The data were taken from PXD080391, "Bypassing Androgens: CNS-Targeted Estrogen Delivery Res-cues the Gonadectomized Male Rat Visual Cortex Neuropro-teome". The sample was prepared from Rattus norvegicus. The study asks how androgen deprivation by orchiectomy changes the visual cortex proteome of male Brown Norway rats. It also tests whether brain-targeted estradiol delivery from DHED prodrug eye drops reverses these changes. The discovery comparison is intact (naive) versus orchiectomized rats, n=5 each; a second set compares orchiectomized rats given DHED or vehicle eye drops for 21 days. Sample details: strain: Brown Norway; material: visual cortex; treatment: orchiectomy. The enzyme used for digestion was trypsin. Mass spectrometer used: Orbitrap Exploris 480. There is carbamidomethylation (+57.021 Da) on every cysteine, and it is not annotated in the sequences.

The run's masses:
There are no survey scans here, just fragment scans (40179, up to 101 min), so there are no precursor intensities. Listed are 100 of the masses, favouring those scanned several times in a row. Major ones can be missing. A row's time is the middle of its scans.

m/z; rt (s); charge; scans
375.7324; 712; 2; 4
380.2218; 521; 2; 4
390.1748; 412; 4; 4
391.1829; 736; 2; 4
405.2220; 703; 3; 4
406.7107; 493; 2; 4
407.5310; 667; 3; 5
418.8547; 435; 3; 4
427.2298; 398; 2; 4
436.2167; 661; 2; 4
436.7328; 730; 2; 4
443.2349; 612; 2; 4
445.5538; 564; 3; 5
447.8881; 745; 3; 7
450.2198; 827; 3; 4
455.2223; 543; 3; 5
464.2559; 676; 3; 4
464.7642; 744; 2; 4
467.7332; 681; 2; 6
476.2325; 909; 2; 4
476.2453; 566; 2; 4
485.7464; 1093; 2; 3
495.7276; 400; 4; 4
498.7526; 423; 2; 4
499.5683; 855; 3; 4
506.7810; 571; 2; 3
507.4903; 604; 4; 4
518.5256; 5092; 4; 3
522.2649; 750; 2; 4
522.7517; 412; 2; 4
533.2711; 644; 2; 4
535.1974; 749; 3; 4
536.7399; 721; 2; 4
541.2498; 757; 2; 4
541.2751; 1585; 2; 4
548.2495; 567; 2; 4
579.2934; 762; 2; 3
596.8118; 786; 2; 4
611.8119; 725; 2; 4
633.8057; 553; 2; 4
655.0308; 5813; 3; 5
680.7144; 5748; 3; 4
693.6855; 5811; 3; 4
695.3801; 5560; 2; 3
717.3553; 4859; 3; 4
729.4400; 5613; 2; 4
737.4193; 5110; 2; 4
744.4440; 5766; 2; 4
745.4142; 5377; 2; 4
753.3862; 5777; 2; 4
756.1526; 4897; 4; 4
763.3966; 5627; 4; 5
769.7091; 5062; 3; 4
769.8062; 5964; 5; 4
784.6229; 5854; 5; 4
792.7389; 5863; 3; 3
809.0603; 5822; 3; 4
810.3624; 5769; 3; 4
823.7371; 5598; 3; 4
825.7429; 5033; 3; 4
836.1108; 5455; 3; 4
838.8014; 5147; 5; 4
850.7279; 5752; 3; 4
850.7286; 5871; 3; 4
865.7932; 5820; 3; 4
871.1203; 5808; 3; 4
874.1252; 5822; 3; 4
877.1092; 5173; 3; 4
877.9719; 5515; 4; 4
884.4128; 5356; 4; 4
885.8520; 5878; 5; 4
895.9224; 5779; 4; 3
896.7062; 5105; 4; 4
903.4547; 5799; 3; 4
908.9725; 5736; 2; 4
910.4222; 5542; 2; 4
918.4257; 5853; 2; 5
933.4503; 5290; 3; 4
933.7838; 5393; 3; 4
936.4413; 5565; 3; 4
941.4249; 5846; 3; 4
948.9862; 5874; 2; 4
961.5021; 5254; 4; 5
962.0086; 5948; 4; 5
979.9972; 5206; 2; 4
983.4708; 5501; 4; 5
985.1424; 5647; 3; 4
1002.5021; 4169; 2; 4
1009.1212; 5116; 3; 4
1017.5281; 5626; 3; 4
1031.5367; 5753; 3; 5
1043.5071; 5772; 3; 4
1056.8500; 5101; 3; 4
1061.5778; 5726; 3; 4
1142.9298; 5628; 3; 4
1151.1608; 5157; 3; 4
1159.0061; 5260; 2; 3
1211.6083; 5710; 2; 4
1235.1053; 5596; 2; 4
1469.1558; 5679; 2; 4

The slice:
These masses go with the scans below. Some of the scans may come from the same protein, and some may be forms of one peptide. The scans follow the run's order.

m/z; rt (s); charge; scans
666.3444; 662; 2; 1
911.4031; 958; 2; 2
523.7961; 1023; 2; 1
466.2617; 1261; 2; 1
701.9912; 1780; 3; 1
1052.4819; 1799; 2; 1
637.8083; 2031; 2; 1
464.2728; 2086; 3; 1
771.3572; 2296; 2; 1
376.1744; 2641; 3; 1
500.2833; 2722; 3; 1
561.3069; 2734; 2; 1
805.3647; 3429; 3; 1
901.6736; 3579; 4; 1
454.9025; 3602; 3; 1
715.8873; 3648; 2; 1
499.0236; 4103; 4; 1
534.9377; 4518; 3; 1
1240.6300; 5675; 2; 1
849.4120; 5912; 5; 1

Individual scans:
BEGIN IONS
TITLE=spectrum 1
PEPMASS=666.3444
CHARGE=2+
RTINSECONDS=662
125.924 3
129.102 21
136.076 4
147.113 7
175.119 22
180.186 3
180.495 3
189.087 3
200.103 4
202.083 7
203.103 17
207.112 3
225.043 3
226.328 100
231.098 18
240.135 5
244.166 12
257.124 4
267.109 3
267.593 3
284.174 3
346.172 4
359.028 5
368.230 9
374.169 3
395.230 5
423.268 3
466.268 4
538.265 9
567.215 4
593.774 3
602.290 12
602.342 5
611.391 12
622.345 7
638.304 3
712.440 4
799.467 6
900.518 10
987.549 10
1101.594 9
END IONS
Peptide matches:
- TENSTSTPAAKPK: secure
From: Histone H1.0 (H1-0, P43278)
Marked peaks: y1-H2O+ = 129.102; b2+ = 231.098; a2+ = 203.103; y6+ = 611.391; y2+ = 244.166; y9+ = 900.518; y10+ = 987.549; y11+ = 1101.594; int. PAAK = 368.230; y1+ = 147.113; y8+ = 799.467; int. PAA = 240.135; y7+ = 712.440

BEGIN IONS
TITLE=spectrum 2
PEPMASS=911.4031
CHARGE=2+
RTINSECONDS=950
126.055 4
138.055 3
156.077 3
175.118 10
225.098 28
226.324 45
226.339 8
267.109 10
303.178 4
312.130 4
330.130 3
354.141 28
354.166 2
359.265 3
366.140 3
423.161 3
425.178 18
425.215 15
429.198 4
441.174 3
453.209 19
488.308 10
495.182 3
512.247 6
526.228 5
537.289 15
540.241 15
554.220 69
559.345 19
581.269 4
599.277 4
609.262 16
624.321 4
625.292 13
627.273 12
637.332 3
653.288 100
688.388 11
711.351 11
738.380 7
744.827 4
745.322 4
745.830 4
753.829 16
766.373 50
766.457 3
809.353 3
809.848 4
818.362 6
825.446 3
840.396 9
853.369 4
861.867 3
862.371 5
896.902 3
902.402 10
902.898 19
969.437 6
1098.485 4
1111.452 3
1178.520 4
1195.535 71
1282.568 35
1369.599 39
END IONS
Peptide matches:
- VSEHSSPEEESSPHQR: secure
From: Protein phosphatase 1 regulatory subunit 1B (Ppp1r1b, Q6J4I0)
Marked peaks: y10+ = 1195.535; y12+ = 1369.599; y11+ = 1282.568; int. SEH = 354.141; int. HS = 225.098; p-NH3++ = 902.898; b4+ = 453.209; y13++ = 753.829; b6-H2O+ = 609.262; b5+ = 540.241; y4+ = 537.289; a4+ = 425.215; b6+ = 627.273; y6+ = 711.351; y1+ = 175.118; p-H2O++ = 902.402; int. EH = 267.109; y7+ = 840.396; y8+ = 969.437; a5+ = 512.247; y15++ isotope = 862.371; y5+ = 624.321; b8+ = 853.369; y13-NH3++ isotope = 745.830; y9+ = 1098.485; y2+ = 303.178; a6+ = 599.277; int. HSS = 312.130; y13-NH3++ = 745.322; y14-H2O++ isotope = 809.848; y13-H2O++ = 744.827; int. SEHS = 441.174; y14-H2O++ = 809.353; b10+ = 1111.452; y15++ = 861.867

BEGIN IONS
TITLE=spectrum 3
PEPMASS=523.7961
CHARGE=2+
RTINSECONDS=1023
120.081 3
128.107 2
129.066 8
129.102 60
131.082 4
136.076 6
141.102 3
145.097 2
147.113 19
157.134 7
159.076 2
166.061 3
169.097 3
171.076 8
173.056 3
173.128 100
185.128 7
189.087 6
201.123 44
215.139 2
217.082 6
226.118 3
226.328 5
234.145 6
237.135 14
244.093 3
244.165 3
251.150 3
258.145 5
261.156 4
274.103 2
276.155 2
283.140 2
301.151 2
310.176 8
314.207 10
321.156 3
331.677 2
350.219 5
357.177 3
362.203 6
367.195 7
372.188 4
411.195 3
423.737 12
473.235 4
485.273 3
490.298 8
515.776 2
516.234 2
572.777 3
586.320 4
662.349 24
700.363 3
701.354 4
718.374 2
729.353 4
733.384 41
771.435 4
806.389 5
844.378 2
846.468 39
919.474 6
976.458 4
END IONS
Peptide matches:
- SILAGDKTNK: secure
From: Serine/threonine-protein kinase PAK 1 (Pak1, P35465)
Marked peaks: a2+ = 173.128; y1-H2O+ = 129.102; b2+ = 201.123; y7+ = 733.384; y8+ = 846.468; y6+ = 662.349; y1+ = 147.113; y8++ = 423.737; b3+ = 314.207; y4+ = 490.298; int. AG = 129.066; int. LA = 185.128; int. LA-CO = 157.134; y7++ = 367.195; y3+ = 362.203; y2+ = 261.156; int. AGDK = 372.188; int. GD = 173.056; int. AGD = 244.093; int. LAGD = 357.177; y6++ = 331.677; int. GDK = 301.151

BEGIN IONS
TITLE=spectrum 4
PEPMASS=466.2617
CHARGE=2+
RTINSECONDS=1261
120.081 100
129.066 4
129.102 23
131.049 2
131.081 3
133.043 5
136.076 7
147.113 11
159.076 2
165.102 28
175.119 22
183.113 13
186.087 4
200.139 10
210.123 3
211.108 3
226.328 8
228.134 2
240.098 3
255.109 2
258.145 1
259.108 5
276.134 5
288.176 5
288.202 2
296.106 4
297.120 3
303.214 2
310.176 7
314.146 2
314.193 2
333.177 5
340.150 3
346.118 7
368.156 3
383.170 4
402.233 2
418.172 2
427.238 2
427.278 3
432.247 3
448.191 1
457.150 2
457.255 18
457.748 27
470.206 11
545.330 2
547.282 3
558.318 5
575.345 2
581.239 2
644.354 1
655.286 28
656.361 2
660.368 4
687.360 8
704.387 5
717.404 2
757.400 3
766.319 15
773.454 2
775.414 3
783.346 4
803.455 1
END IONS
Peptide matches:
- QVEMIRR: secure
From: Protein phosphatase 1 regulatory subunit 1B (Ppp1r1b, Q6J4I0)
Marked peaks: p-NH3++ = 457.748; y1+ = 175.119; p-H2O++ = 457.255; b4-H2O+ = 470.206; a2+ = 200.139; y5-NH3+ = 687.360; y5+ = 704.387; y4-NH3+ = 558.318; y4++ = 288.176; b6+ = 757.400; y3-NH3+ = 427.278; b3-NH3+ = 340.150; b2-H2O+ = 210.123; b2-NH3+ = 211.108; y2-NH3+ = 314.193; y4+ = 575.345; y6++ = 402.233; b2+ = 228.134; y6+ = 803.455

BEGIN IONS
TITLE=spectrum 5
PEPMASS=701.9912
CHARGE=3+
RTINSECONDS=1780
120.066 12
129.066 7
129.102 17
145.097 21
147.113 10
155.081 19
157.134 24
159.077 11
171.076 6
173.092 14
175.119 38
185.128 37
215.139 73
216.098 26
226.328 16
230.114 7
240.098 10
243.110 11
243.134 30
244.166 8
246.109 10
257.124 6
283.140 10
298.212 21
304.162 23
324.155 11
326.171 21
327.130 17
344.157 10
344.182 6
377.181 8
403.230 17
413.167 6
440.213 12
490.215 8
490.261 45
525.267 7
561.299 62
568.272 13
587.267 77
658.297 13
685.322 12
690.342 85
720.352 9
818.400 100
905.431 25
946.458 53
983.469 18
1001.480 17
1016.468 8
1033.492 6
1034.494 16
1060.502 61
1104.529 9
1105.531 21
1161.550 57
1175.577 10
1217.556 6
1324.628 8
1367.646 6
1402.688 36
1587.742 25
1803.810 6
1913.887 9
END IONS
Peptide matches:
- ATQSEPGEEPRHPTPPESGT: probable
From: Protein phosphatase 1 regulatory subunit 1B (Ppp1r1b, Q6J4I0)
Marked peaks: y6+ = 587.267; y15+ = 1587.742; a2+ = 145.097; b2-H2O+ = 155.081; b2+ = 173.092; y1+ = 120.066; y2-H2O+ = 159.077; int. PPE = 324.155; y3-H2O+ = 246.109; y11+ = 1175.577; b3-H2O+ = 283.140; y5+ = 490.215; y17+ = 1803.810; int. EPGE = 413.167
Further peaks fit a co-eluting peptide: ELTNQQEASVER (2+, m/z 702.34): y1+ = 175.119; b2+ = 243.134; y2+ = 304.162; b3+ = 344.182; y3+ = 403.230; y4+ = 490.261; y5+ = 561.299; y6+ = 690.342; y7+ = 818.400; y8+ = 946.458; y9+ = 1060.502; y10+ = 1161.550

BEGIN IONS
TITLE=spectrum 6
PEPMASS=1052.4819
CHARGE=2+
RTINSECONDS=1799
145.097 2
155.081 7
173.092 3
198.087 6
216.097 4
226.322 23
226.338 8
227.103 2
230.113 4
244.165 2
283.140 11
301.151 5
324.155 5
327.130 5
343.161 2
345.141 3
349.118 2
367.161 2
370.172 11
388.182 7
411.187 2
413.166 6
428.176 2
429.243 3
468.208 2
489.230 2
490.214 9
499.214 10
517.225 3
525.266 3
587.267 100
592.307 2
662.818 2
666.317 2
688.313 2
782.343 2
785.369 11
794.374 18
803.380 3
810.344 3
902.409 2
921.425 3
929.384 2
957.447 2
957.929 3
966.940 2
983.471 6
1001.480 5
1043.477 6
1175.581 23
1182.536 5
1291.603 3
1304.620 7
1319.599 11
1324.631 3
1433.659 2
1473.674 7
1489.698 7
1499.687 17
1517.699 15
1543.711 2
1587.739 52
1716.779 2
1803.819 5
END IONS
Same neutral mass as scan 5, at another charge and at about the same time. Shared peaks include that scan's b2+, y5+, y6+, y11+, y15+ and y17+.
Peptide matches:
- ATQSEPGEEPRHPTPPESGT: secure
From: Protein phosphatase 1 regulatory subunit 1B (Ppp1r1b, Q6J4I0)
Marked peaks: y6+ = 587.267; y15+ = 1587.739; y11+ = 1175.581; y15++ = 794.374; b14-H2O+ = 1499.687; b14+ = 1517.699; b4-H2O+ = 370.172; b12+ = 1319.599; y8+ = 785.369; b3-H2O+ = 283.140; b5-H2O+ = 499.214; y5+ = 490.214; a14+ = 1489.698; b4+ = 388.182; y12+ = 1304.620; b2-H2O+ = 155.081; p-H2O++ = 1043.477; int. EPGE = 413.166; int. QS-H2O = 198.087; b3+ = 301.151; int. QSE-H2O = 327.130; int. PPE = 324.155; y17+ = 1803.819; b11+ = 1182.536; int. TQ = 230.113; int. QS = 216.097; a12+ = 1291.603; b5+ = 517.225; b2+ = 173.092; y18-NH3++ = 957.929; int. QSE = 345.141; int. PPES = 411.187; a2+ = 145.097; y16+ = 1716.779; y17++ = 902.409; int. PPESG = 468.208; int. PGEEPR = 666.317; int. EP = 227.103; y7+ = 688.313; y13+ = 1433.659; b9+ = 929.384; a5+ = 489.230

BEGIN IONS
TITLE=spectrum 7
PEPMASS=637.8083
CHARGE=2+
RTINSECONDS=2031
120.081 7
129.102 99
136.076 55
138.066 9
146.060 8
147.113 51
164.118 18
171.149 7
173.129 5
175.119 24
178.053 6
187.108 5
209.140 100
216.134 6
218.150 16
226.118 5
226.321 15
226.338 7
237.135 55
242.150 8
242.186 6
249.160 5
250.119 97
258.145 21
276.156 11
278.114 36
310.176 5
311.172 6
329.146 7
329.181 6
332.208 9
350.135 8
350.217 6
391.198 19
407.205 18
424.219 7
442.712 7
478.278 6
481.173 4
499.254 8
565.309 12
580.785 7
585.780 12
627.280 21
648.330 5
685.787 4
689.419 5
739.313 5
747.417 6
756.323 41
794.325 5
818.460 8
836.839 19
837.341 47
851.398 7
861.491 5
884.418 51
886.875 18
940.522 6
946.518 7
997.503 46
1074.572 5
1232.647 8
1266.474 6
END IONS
Peptide matches:
- NYLKEGYMEK: secure
From: ArfGAP with dual PH domains 1 (Adap1, A0A8I5ZRW6)
Marked peaks: y1-H2O+ = 129.102; a2+ = 250.119; immonium Y = 136.076; y7+ = 884.418; y1+ = 147.113; y8+ = 997.503; y6+ = 756.323; b2+ = 278.114; y5+ = 627.280; y2-H2O+ = 258.145; b3+ = 391.198; y2+ = 276.156; int. EGY = 350.135; y8++ = 499.254; y7++ = 442.712; b7-NH3+ = 851.398; y9++ = 580.785; int. LK = 242.186; b5+ = 648.330; int. EGYM = 481.173
Further peaks fit a co-eluting peptide: HVIQSISAQQEKETIAK (3+, m/z 637.35): y2+ = 218.150; b2+ = 237.135; b3+ = 350.217; b4+ = 478.278; b5+ = 565.309; y6+ = 689.419; y7+ = 818.460; y8+ = 946.518; y9+ = 1074.572; y11+ = 1232.647

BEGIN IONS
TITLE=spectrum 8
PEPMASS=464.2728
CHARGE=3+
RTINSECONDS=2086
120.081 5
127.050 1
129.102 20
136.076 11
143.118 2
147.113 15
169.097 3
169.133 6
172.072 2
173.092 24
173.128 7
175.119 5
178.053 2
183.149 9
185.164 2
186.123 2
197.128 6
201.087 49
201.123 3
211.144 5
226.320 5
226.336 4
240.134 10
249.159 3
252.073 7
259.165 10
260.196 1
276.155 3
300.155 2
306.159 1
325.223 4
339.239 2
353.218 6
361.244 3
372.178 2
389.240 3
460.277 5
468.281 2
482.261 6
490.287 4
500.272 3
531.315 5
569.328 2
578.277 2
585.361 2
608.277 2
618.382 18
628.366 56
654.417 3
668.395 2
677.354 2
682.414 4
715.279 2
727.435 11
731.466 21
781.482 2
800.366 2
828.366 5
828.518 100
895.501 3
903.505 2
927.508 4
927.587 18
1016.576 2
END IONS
Peptide matches:
- KFVLTEREGALK: probable
From: ArfGAP with dual PH domains 1 (Adap1, A0A8I5ZRW6)
Marked peaks: y1-H2O+ = 129.102; y1+ = 147.113; immonium F = 120.081; y5-NH3+ = 500.272; y9+ = 1016.576; y8+ = 903.505; y2+ = 260.196
Further peaks fit a co-eluting peptide: AEVPAALEK (2+, m/z 464.26): b2+ = 201.087; y2+ = 276.155; b3+ = 300.155; y3+ = 389.240; y4+ = 460.277; y5+ = 531.315; y6+ = 628.366; y7+ = 727.435

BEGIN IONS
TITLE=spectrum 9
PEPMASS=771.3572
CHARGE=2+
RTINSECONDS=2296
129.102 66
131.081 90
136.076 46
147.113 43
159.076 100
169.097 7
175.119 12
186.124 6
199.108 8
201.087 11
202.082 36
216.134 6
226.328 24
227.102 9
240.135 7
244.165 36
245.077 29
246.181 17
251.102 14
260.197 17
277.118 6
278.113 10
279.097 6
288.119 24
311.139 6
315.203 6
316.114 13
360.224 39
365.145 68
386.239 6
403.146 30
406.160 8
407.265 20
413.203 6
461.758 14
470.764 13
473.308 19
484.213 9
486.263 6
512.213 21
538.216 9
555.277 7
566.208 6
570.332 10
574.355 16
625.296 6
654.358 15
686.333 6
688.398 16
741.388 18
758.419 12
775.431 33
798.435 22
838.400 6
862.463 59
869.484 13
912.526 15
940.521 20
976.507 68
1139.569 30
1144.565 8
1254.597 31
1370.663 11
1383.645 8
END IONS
Peptide matches:
- SAEDYNSSNTLNVK: secure
From: Serine/threonine-protein kinase PAK 1 (Pak1, P35465)
Marked peaks: b2+ = 159.076; a2+ = 131.081; y9+ = 976.507; int. YNS = 365.145; y1-H2O+ = 129.102; y8+ = 862.463; immonium Y = 136.076; y1+ = 147.113; y3+ = 360.224; int. NS = 202.082; y7+ = 775.431; y11+ = 1254.597; b4+ = 403.146; y10+ = 1139.569; int. ED = 245.077; b3+ = 288.119; y4+ = 473.308; y2+ = 246.181; y6+ = 688.398; y5+ = 574.355; int. DY-CO = 251.102; int. AED = 316.114; int. AE = 201.087; int. YN = 278.113; a5+ = 538.216; y12+ = 1383.645; int. DY = 279.097; b5+ = 566.208
Further peaks fit a co-eluting peptide: RVETPASKAPEGSAMPVTDAAPK (3+, m/z 770.73): y2+ = 244.165; y3+ = 315.203; y4+ = 386.239; b4+ = 486.263; b6+ = 654.358; b7+ = 741.388; y8+ = 798.435; b8+ = 869.484; b9+ = 940.521; y12+ = 1144.565; y14+ = 1370.663

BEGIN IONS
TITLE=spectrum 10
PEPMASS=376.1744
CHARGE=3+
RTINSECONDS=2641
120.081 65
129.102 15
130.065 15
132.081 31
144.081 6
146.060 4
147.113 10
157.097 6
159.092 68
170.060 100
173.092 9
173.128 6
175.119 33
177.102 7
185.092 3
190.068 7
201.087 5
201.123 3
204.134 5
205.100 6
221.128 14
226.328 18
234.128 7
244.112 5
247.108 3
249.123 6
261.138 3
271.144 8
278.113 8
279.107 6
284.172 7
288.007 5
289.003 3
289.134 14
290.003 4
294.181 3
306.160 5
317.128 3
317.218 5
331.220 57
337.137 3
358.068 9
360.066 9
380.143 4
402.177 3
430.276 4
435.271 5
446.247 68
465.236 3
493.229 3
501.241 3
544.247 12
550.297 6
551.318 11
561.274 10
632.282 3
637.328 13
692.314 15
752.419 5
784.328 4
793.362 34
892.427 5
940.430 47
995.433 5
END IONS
Peptide matches:
- WFTMDDRR: secure
From: ArfGAP with dual PH domains 1 (Adap1, A0A8I5ZRW6)
Marked peaks: immonium W = 159.092; y3+ = 446.247; immonium F = 120.081; y2+ = 331.220; y7+ = 940.430; y6+ = 793.362; y1+ = 175.119; y5+ = 692.314; int. FT-CO = 221.128; y4-NH3+ = 544.247; y4+ = 561.274; int. FT = 249.123; a2+ = 306.160

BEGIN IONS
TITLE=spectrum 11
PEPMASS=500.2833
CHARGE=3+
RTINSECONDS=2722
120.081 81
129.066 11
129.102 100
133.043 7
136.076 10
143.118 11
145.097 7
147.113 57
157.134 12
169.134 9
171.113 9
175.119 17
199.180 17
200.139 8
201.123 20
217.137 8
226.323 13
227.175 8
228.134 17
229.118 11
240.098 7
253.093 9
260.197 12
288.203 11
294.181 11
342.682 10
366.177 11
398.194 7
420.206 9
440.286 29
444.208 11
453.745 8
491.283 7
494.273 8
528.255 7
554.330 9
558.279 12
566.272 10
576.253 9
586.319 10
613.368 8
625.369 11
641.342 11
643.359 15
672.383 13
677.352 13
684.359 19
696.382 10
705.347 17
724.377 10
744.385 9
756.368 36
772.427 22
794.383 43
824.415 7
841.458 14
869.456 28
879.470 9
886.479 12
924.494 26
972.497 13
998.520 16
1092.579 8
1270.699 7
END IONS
Peptide matches:
- GSAKELLQHQFLK: probable
From: Serine/threonine-protein kinase PAK 1 (Pak1, P35465)
Marked peaks: y1-H2O+ = 129.102; immonium F = 120.081; y1+ = 147.113; y5+ = 672.383; y2+ = 260.197; b6+ = 586.319; b10+ = 1092.579

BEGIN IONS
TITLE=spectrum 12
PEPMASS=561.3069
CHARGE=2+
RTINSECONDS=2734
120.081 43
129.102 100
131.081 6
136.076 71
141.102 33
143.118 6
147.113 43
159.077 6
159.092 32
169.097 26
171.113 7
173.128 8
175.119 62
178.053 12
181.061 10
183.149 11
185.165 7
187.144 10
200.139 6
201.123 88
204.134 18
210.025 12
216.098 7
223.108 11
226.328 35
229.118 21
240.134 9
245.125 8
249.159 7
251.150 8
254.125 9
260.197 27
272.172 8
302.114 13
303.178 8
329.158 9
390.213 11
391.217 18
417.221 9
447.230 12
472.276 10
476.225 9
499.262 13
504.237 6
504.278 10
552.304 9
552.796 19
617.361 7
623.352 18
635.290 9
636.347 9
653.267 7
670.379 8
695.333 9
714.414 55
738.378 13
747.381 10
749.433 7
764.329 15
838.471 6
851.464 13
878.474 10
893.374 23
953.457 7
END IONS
Peptide matches:
- NRLDTFLSR: secure
From: inositol-1,4-bisphosphate 1-phosphatase (Inpp1, A0ABK0LV86)
Marked peaks: y1+ = 175.119; immonium F = 120.081; p-NH3++ = 552.796; y5+ = 623.352; y7+ = 851.464; b4+ = 499.262; y6+ = 738.378; b6+ = 747.381; y8++ = 504.278; p-H2O++ = 552.304; b2-NH3+ = 254.125; y2-NH3+ = 245.125; y5-H2O++ = 303.178

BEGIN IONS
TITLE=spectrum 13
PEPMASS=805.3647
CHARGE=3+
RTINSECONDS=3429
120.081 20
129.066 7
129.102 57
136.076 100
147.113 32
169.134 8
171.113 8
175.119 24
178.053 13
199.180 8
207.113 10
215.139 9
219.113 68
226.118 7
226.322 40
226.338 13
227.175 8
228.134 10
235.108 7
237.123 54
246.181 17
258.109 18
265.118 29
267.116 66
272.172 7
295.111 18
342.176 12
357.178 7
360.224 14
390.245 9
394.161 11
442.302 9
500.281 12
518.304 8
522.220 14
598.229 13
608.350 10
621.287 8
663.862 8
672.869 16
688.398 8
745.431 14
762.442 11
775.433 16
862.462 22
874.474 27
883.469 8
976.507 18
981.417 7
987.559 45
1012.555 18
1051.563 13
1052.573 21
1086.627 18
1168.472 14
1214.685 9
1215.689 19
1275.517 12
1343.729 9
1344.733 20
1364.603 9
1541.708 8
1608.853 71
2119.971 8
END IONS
Relative to scan 9, this peptide measures about 872.37 Da heavier. The peaks in common include scan 9's y1+, y2+, y3+, y6+, y7+, y8+ and y9+. Shifted by that mass: scan 9's b4+ to 1275.517 (b11+ here).
Peptide matches:
- YMSFTDKSAEDYNSSNTLNVK: secure
From: Serine/threonine-protein kinase PAK 1 (Pak1, P35465)
Marked peaks: immonium Y = 136.076; a2+ = 267.116; y1-H2O+ = 129.102; y1+ = 147.113; y8+ = 862.462; immonium F = 120.081; b2+ = 295.111; y9+ = 976.507; y2+ = 246.181; y7+ = 775.433; y3+ = 360.224; b11+ = 1275.517; y14+ = 1541.708; y19+ = 2119.971; y6+ = 688.398

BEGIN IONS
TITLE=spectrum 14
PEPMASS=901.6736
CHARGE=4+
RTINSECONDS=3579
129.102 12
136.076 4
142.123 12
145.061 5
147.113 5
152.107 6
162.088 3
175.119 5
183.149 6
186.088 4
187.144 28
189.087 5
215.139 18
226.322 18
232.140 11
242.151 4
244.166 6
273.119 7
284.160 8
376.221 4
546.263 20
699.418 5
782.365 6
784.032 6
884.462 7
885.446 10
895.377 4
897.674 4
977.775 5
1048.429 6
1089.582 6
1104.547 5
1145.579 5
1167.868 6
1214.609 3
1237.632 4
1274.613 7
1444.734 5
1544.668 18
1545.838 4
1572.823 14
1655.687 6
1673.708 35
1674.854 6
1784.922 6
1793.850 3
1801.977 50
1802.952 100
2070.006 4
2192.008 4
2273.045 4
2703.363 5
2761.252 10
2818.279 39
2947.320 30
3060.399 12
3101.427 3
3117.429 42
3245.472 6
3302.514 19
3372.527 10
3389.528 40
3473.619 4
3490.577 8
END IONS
Peptide matches:
- LTSGQGLEGPWERPPPLDEPQRDGNSEDQGEGR: probable
From: Protein phosphatase 1 regulatory subunit 1B (Ppp1r1b, Q6J4I0)
Marked peaks: y28+ = 3117.429; y31+ = 3389.528; y25+ = 2818.279; y15+ = 1673.708; y26+ = 2947.320; a2+ = 187.144; y5+ = 546.263; y30+ = 3302.514; b2+ = 215.139; y14+ = 1544.668; y27+ = 3060.399; y2+ = 232.140; y24+ = 2761.252; b31+ = 3372.527; y32+ = 3490.577; b3-H2O+ = 284.160; int. SGQ = 273.119; y10+ = 1048.429; y29+ = 3245.472; y15-H2O+ = 1655.687; y1+ = 175.119; int. TS = 189.087; int. SG = 145.061; int. GQ = 186.088

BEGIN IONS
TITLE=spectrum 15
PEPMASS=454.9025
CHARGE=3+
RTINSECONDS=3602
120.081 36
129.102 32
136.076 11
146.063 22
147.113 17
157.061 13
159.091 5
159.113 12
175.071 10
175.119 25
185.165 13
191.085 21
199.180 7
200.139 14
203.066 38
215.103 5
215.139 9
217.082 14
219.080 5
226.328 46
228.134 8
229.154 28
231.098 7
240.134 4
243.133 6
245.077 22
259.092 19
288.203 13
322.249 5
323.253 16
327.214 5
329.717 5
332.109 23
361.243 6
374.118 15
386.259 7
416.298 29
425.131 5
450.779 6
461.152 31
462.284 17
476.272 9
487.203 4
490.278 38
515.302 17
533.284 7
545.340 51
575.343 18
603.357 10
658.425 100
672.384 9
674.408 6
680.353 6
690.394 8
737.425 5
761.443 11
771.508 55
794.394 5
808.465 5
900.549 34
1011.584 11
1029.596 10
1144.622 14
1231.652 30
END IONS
Peptide matches:
- MSDEEILEKLR: secure
From: Serine/threonine-protein kinase PAK 1 (Pak1, P35465)
Marked peaks: y5+ = 658.425; y6+ = 771.508; y4+ = 545.340; int. SD = 203.066; y7+ = 900.549; int. SDEE = 461.152; y10+ = 1231.652; y3+ = 416.298; y1+ = 175.119; int. SDE = 332.109; int. DE = 245.077; a2+ = 191.085; int. EE = 259.092; y8++ = 515.302; int. DEE = 374.118; y3-NH3++ = 200.139; int. DE-CO = 217.082; y9+ = 1144.622; y2+ = 288.203; y8-H2O+ = 1011.584; y8+ = 1029.596; int. SD-CO = 175.071; int. EI-CO = 215.139; y6++ = 386.259; int. EE-CO = 231.098; int. EI = 243.133; y7++ = 450.779; b2+ = 219.080; y5++ = 329.717; int. DEEI = 487.203
Further peaks fit a co-eluting peptide: RLGYISVVDTLK (3+, m/z 455.27): y1+ = 147.113; b3+ = 327.214; y3+ = 361.243; y4+ = 476.272; b4+ = 490.278; y5+ = 575.343; y6+ = 674.408; b6+ = 690.394; y7+ = 761.443

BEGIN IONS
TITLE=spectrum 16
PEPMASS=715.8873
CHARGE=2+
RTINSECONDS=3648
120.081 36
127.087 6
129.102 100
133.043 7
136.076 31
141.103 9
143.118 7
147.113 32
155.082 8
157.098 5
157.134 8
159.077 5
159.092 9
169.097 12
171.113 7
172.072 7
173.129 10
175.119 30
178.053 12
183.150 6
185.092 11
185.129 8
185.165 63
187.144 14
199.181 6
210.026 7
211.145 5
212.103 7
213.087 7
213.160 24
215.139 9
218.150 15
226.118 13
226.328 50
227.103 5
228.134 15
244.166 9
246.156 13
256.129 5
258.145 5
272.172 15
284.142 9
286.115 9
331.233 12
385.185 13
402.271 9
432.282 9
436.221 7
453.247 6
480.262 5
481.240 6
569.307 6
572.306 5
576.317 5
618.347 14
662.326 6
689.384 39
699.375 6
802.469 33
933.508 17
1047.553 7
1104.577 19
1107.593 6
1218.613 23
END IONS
Peptide matches:
- VLNGNMLASEALAK: secure
From: inositol-1,4-bisphosphate 1-phosphatase (Inpp1, A0ABK0LV86)
Marked peaks: y1-H2O+ = 129.102; a2+ = 185.165; y7+ = 689.384; y8+ = 802.469; y1+ = 147.113; b2+ = 213.160; y12+ = 1218.613; y11+ = 1104.577; y9+ = 933.508; y2+ = 218.150; y6+ = 618.347; y3+ = 331.233; y4+ = 402.271; int. NGN = 286.115; y10+ = 1047.553; b5-NH3+ = 481.240; b5-H2O+ = 480.262

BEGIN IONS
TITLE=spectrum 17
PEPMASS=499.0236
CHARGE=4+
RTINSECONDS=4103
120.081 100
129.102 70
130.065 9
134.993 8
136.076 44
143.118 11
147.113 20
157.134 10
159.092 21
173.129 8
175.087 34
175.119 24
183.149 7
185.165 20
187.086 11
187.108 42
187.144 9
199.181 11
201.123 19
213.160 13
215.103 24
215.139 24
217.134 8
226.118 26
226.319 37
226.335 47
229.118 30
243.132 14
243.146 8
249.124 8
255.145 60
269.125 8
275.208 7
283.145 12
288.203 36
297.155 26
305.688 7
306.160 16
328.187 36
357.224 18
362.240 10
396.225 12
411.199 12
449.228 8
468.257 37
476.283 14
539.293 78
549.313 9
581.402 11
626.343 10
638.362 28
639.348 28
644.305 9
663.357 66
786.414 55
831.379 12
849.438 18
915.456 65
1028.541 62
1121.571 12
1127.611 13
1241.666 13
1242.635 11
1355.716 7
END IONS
Peptide matches:
- KNPQAVLDVLEFYNSKK: secure
From: Serine/threonine-protein kinase PAK 1 (Pak1, P35465)
Marked peaks: immonium F = 120.081; b5+ = 539.293; y1-H2O+ = 129.102; y7+ = 915.456; y8+ = 1028.541; y6+ = 786.414; immonium Y = 136.076; int. DV-CO = 187.108; b4+ = 468.257; int. VLD = 328.187; int. LD = 229.118; b6+ = 638.362; y5+ = 639.348; b2-NH3+ = 226.118; int. PQA = 297.155; int. LE-CO = 215.139; int. DV = 215.103; int. VL-CO = 185.165; y1+ = 147.113; int. LD-CO = 201.123; y4+ = 476.283; int. LE = 243.132; y9+ = 1127.611; int. VL = 213.160; int. PQAV = 396.225; int. NPQA = 411.199; y10+ = 1242.635; y3+ = 362.240; b2+ = 243.146; y7-H2O++ = 449.228; y2+ = 275.208; y11+ = 1355.716

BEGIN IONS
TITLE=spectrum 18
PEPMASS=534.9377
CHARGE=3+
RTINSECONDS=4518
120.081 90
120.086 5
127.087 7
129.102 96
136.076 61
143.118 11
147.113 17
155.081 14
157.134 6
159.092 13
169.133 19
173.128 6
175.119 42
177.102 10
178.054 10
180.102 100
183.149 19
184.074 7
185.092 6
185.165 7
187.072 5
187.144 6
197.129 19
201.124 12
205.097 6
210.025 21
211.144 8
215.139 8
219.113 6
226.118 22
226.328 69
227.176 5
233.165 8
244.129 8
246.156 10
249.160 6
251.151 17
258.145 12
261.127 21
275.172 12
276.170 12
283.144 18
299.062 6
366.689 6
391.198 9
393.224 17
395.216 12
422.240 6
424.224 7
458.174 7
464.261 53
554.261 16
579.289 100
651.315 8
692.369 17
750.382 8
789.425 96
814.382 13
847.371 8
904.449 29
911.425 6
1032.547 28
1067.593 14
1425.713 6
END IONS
Peptide matches:
- LM[Oxidation]YFKDPLDAFAR: secure
From: ArfGAP with dual PH domains 1 (Adap1, A0A8I5ZRW6)
Marked peaks: y5+ = 579.289; y7+ = 789.425; immonium F = 120.081; immonium Y = 136.076; y4+ = 464.261; y1+ = 175.119; y8+ = 904.449; y9+ = 1032.547; b2+ = 261.127; int. PL-CO = 183.149; b2-CH4SO+ = 197.129; y6+ = 692.369; y3+ = 393.224; int. YFKD = 554.261; b6+ = 814.382; int. FK = 276.170; y7++ = 395.216; y2+ = 246.156; int. FKD = 391.198; int. PL = 211.144; b6-CH4SO+ = 750.382; int. KD = 244.129; int. M[Oxidation]YF = 458.174; y12-CH4SO+ = 1425.713; int. AF = 219.113; b7+ = 911.425; int. DA = 187.072

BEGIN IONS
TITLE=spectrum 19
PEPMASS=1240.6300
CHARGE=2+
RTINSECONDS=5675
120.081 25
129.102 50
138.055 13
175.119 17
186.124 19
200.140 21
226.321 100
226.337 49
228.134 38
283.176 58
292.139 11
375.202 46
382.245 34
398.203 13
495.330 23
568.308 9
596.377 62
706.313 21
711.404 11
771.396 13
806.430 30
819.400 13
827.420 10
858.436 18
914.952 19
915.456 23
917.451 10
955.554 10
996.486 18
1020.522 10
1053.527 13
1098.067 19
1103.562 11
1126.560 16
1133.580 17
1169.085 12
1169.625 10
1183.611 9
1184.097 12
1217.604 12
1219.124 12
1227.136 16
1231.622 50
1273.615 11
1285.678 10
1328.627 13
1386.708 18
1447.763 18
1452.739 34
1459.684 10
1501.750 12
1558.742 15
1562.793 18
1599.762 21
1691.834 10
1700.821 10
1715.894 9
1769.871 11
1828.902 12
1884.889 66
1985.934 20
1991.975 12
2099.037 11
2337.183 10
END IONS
Peptide matches:
- NIFIYHEDGKEIVDWFNALR isolated at M+1: secure
From: ArfGAP with dual PH domains 1 (Adap1, A0A8I5ZRW6)
Marked peaks: p-NH3++ = 1231.622; b3+ = 375.202; b2+ = 228.134; y6+ = 806.430; immonium F = 120.081; y15++ isotope = 915.456; a2+ = 200.140; y15++ = 914.952; y13+ = 1562.793; y16++ = 996.486; y12+ = 1447.763; y1+ = 175.119; y18++ = 1126.560; b11-H2O+ = 1328.627; y15+ = 1828.902; b10+ = 1217.604; y16+ = 1991.975; y14+ = 1691.834; y8+ = 1020.522; b7+ = 917.451

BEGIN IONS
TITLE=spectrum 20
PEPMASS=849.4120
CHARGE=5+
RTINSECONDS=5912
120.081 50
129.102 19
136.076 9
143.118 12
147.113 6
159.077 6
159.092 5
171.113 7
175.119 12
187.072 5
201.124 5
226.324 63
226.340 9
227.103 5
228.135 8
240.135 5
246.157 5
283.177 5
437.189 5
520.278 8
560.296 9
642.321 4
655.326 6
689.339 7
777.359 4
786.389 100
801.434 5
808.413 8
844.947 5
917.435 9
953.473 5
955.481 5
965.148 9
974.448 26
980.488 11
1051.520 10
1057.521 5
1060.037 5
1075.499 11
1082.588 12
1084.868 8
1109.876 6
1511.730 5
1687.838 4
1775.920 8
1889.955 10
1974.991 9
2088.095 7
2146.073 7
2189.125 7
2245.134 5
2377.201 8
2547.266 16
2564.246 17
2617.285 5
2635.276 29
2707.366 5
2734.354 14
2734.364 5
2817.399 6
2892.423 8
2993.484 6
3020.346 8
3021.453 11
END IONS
Peptide matches:
- EKERPEISLPSDFEHTIHVGFDAVTGEFTGMPEQWAR: probable
From: Serine/threonine-protein kinase PAK 1 (Pak1, P35465)
Marked peaks: y6+ = 786.389; immonium F = 120.081; b23+ = 2635.276; y8+ = 974.448; b22+ = 2564.246; b24+ = 2734.354; int. AV-CO = 143.118; y1+ = 175.119; b9+ = 1082.588; y9+ = 1075.499; b27+ = 3021.453; y7+ = 917.435; y4+ = 560.296; b26+ = 2892.423; int. AV = 171.113; y5+ = 689.339; b18+ = 2146.073; int. TG = 159.077; b25-H2O+ = 2817.399; a27+ = 2993.484; int. FTGM = 437.189; immonium W = 159.092; int. PE = 227.103; b23-H2O+ = 2617.285; b2-H2O+ = 240.135; int. DA = 187.072; int. IS = 201.124; b13-NH3+ = 1511.730; y2+ = 246.157; b19+ = 2245.134

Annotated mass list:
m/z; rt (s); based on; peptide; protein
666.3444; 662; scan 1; TENSTSTPAAKPK; H1-0
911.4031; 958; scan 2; VSEHSSPEEESSPHQR; Ppp1r1b
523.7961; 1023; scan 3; SILAGDKTNK; Pak1
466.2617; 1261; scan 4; QVEMIRR; Ppp1r1b
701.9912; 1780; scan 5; ATQSEPGEEPRHPTPPESGT; Ppp1r1b
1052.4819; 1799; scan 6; ATQSEPGEEPRHPTPPESGT; Ppp1r1b
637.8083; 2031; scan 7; NYLKEGYMEK; Adap1
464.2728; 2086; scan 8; KFVLTEREGALK; Adap1
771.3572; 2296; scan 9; SAEDYNSSNTLNVK; Pak1
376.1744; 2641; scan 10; WFTMDDRR; Adap1
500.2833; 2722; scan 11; GSAKELLQHQFLK; Pak1
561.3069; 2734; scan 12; NRLDTFLSR; Inpp1
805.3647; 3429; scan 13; YMSFTDKSAEDYNSSNTLNVK; Pak1
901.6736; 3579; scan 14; LTSGQGLEGPWERPPPLDEPQRDGNSEDQGEGR; Ppp1r1b
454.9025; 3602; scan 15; MSDEEILEKLR; Pak1
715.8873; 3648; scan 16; VLNGNMLASEALAK; Inpp1
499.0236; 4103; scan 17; KNPQAVLDVLEFYNSKK; Pak1
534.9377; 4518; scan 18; LM[Oxidation]YFKDPLDAFAR; Adap1
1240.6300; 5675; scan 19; NIFIYHEDGKEIVDWFNALR isolated at M+1; Adap1
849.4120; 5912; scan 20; EKERPEISLPSDFEHTIHVGFDAVTGEFTGMPEQWAR; Pak1

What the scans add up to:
- Scans 2, 4, 5, 6 and 14: 4 peptides of Protein phosphatase 1 regulatory subunit 1B (Ppp1r1b, Q6J4I0). These scans cover residues 24-30, 41-56 and 153-205 of its 205 residues.
- Scans 3, 9, 11, 13, 15, 17 and 20: 7 peptides of Serine/threonine-protein kinase PAK 1 (Pak1, P35465). These scans cover residues 57-66, 69-105, 119-135, 142-162, 247-257 and 509-521 of its 544 residues.
- Scans 7, 8, 10, 18 and 19: 5 peptides of ArfGAP with dual PH domains 1 (Adap1, A0A8I5ZRW6). These scans cover residues 200-211, 257-276, 302-311 and 324-344 of its 424 residues.
- Scans 12 and 16: 2 peptides of inositol-1,4-bisphosphate 1-phosphatase (Inpp1, A0ABK0LV86). These scans cover residues 157-170 and 423-431 of its 443 residues.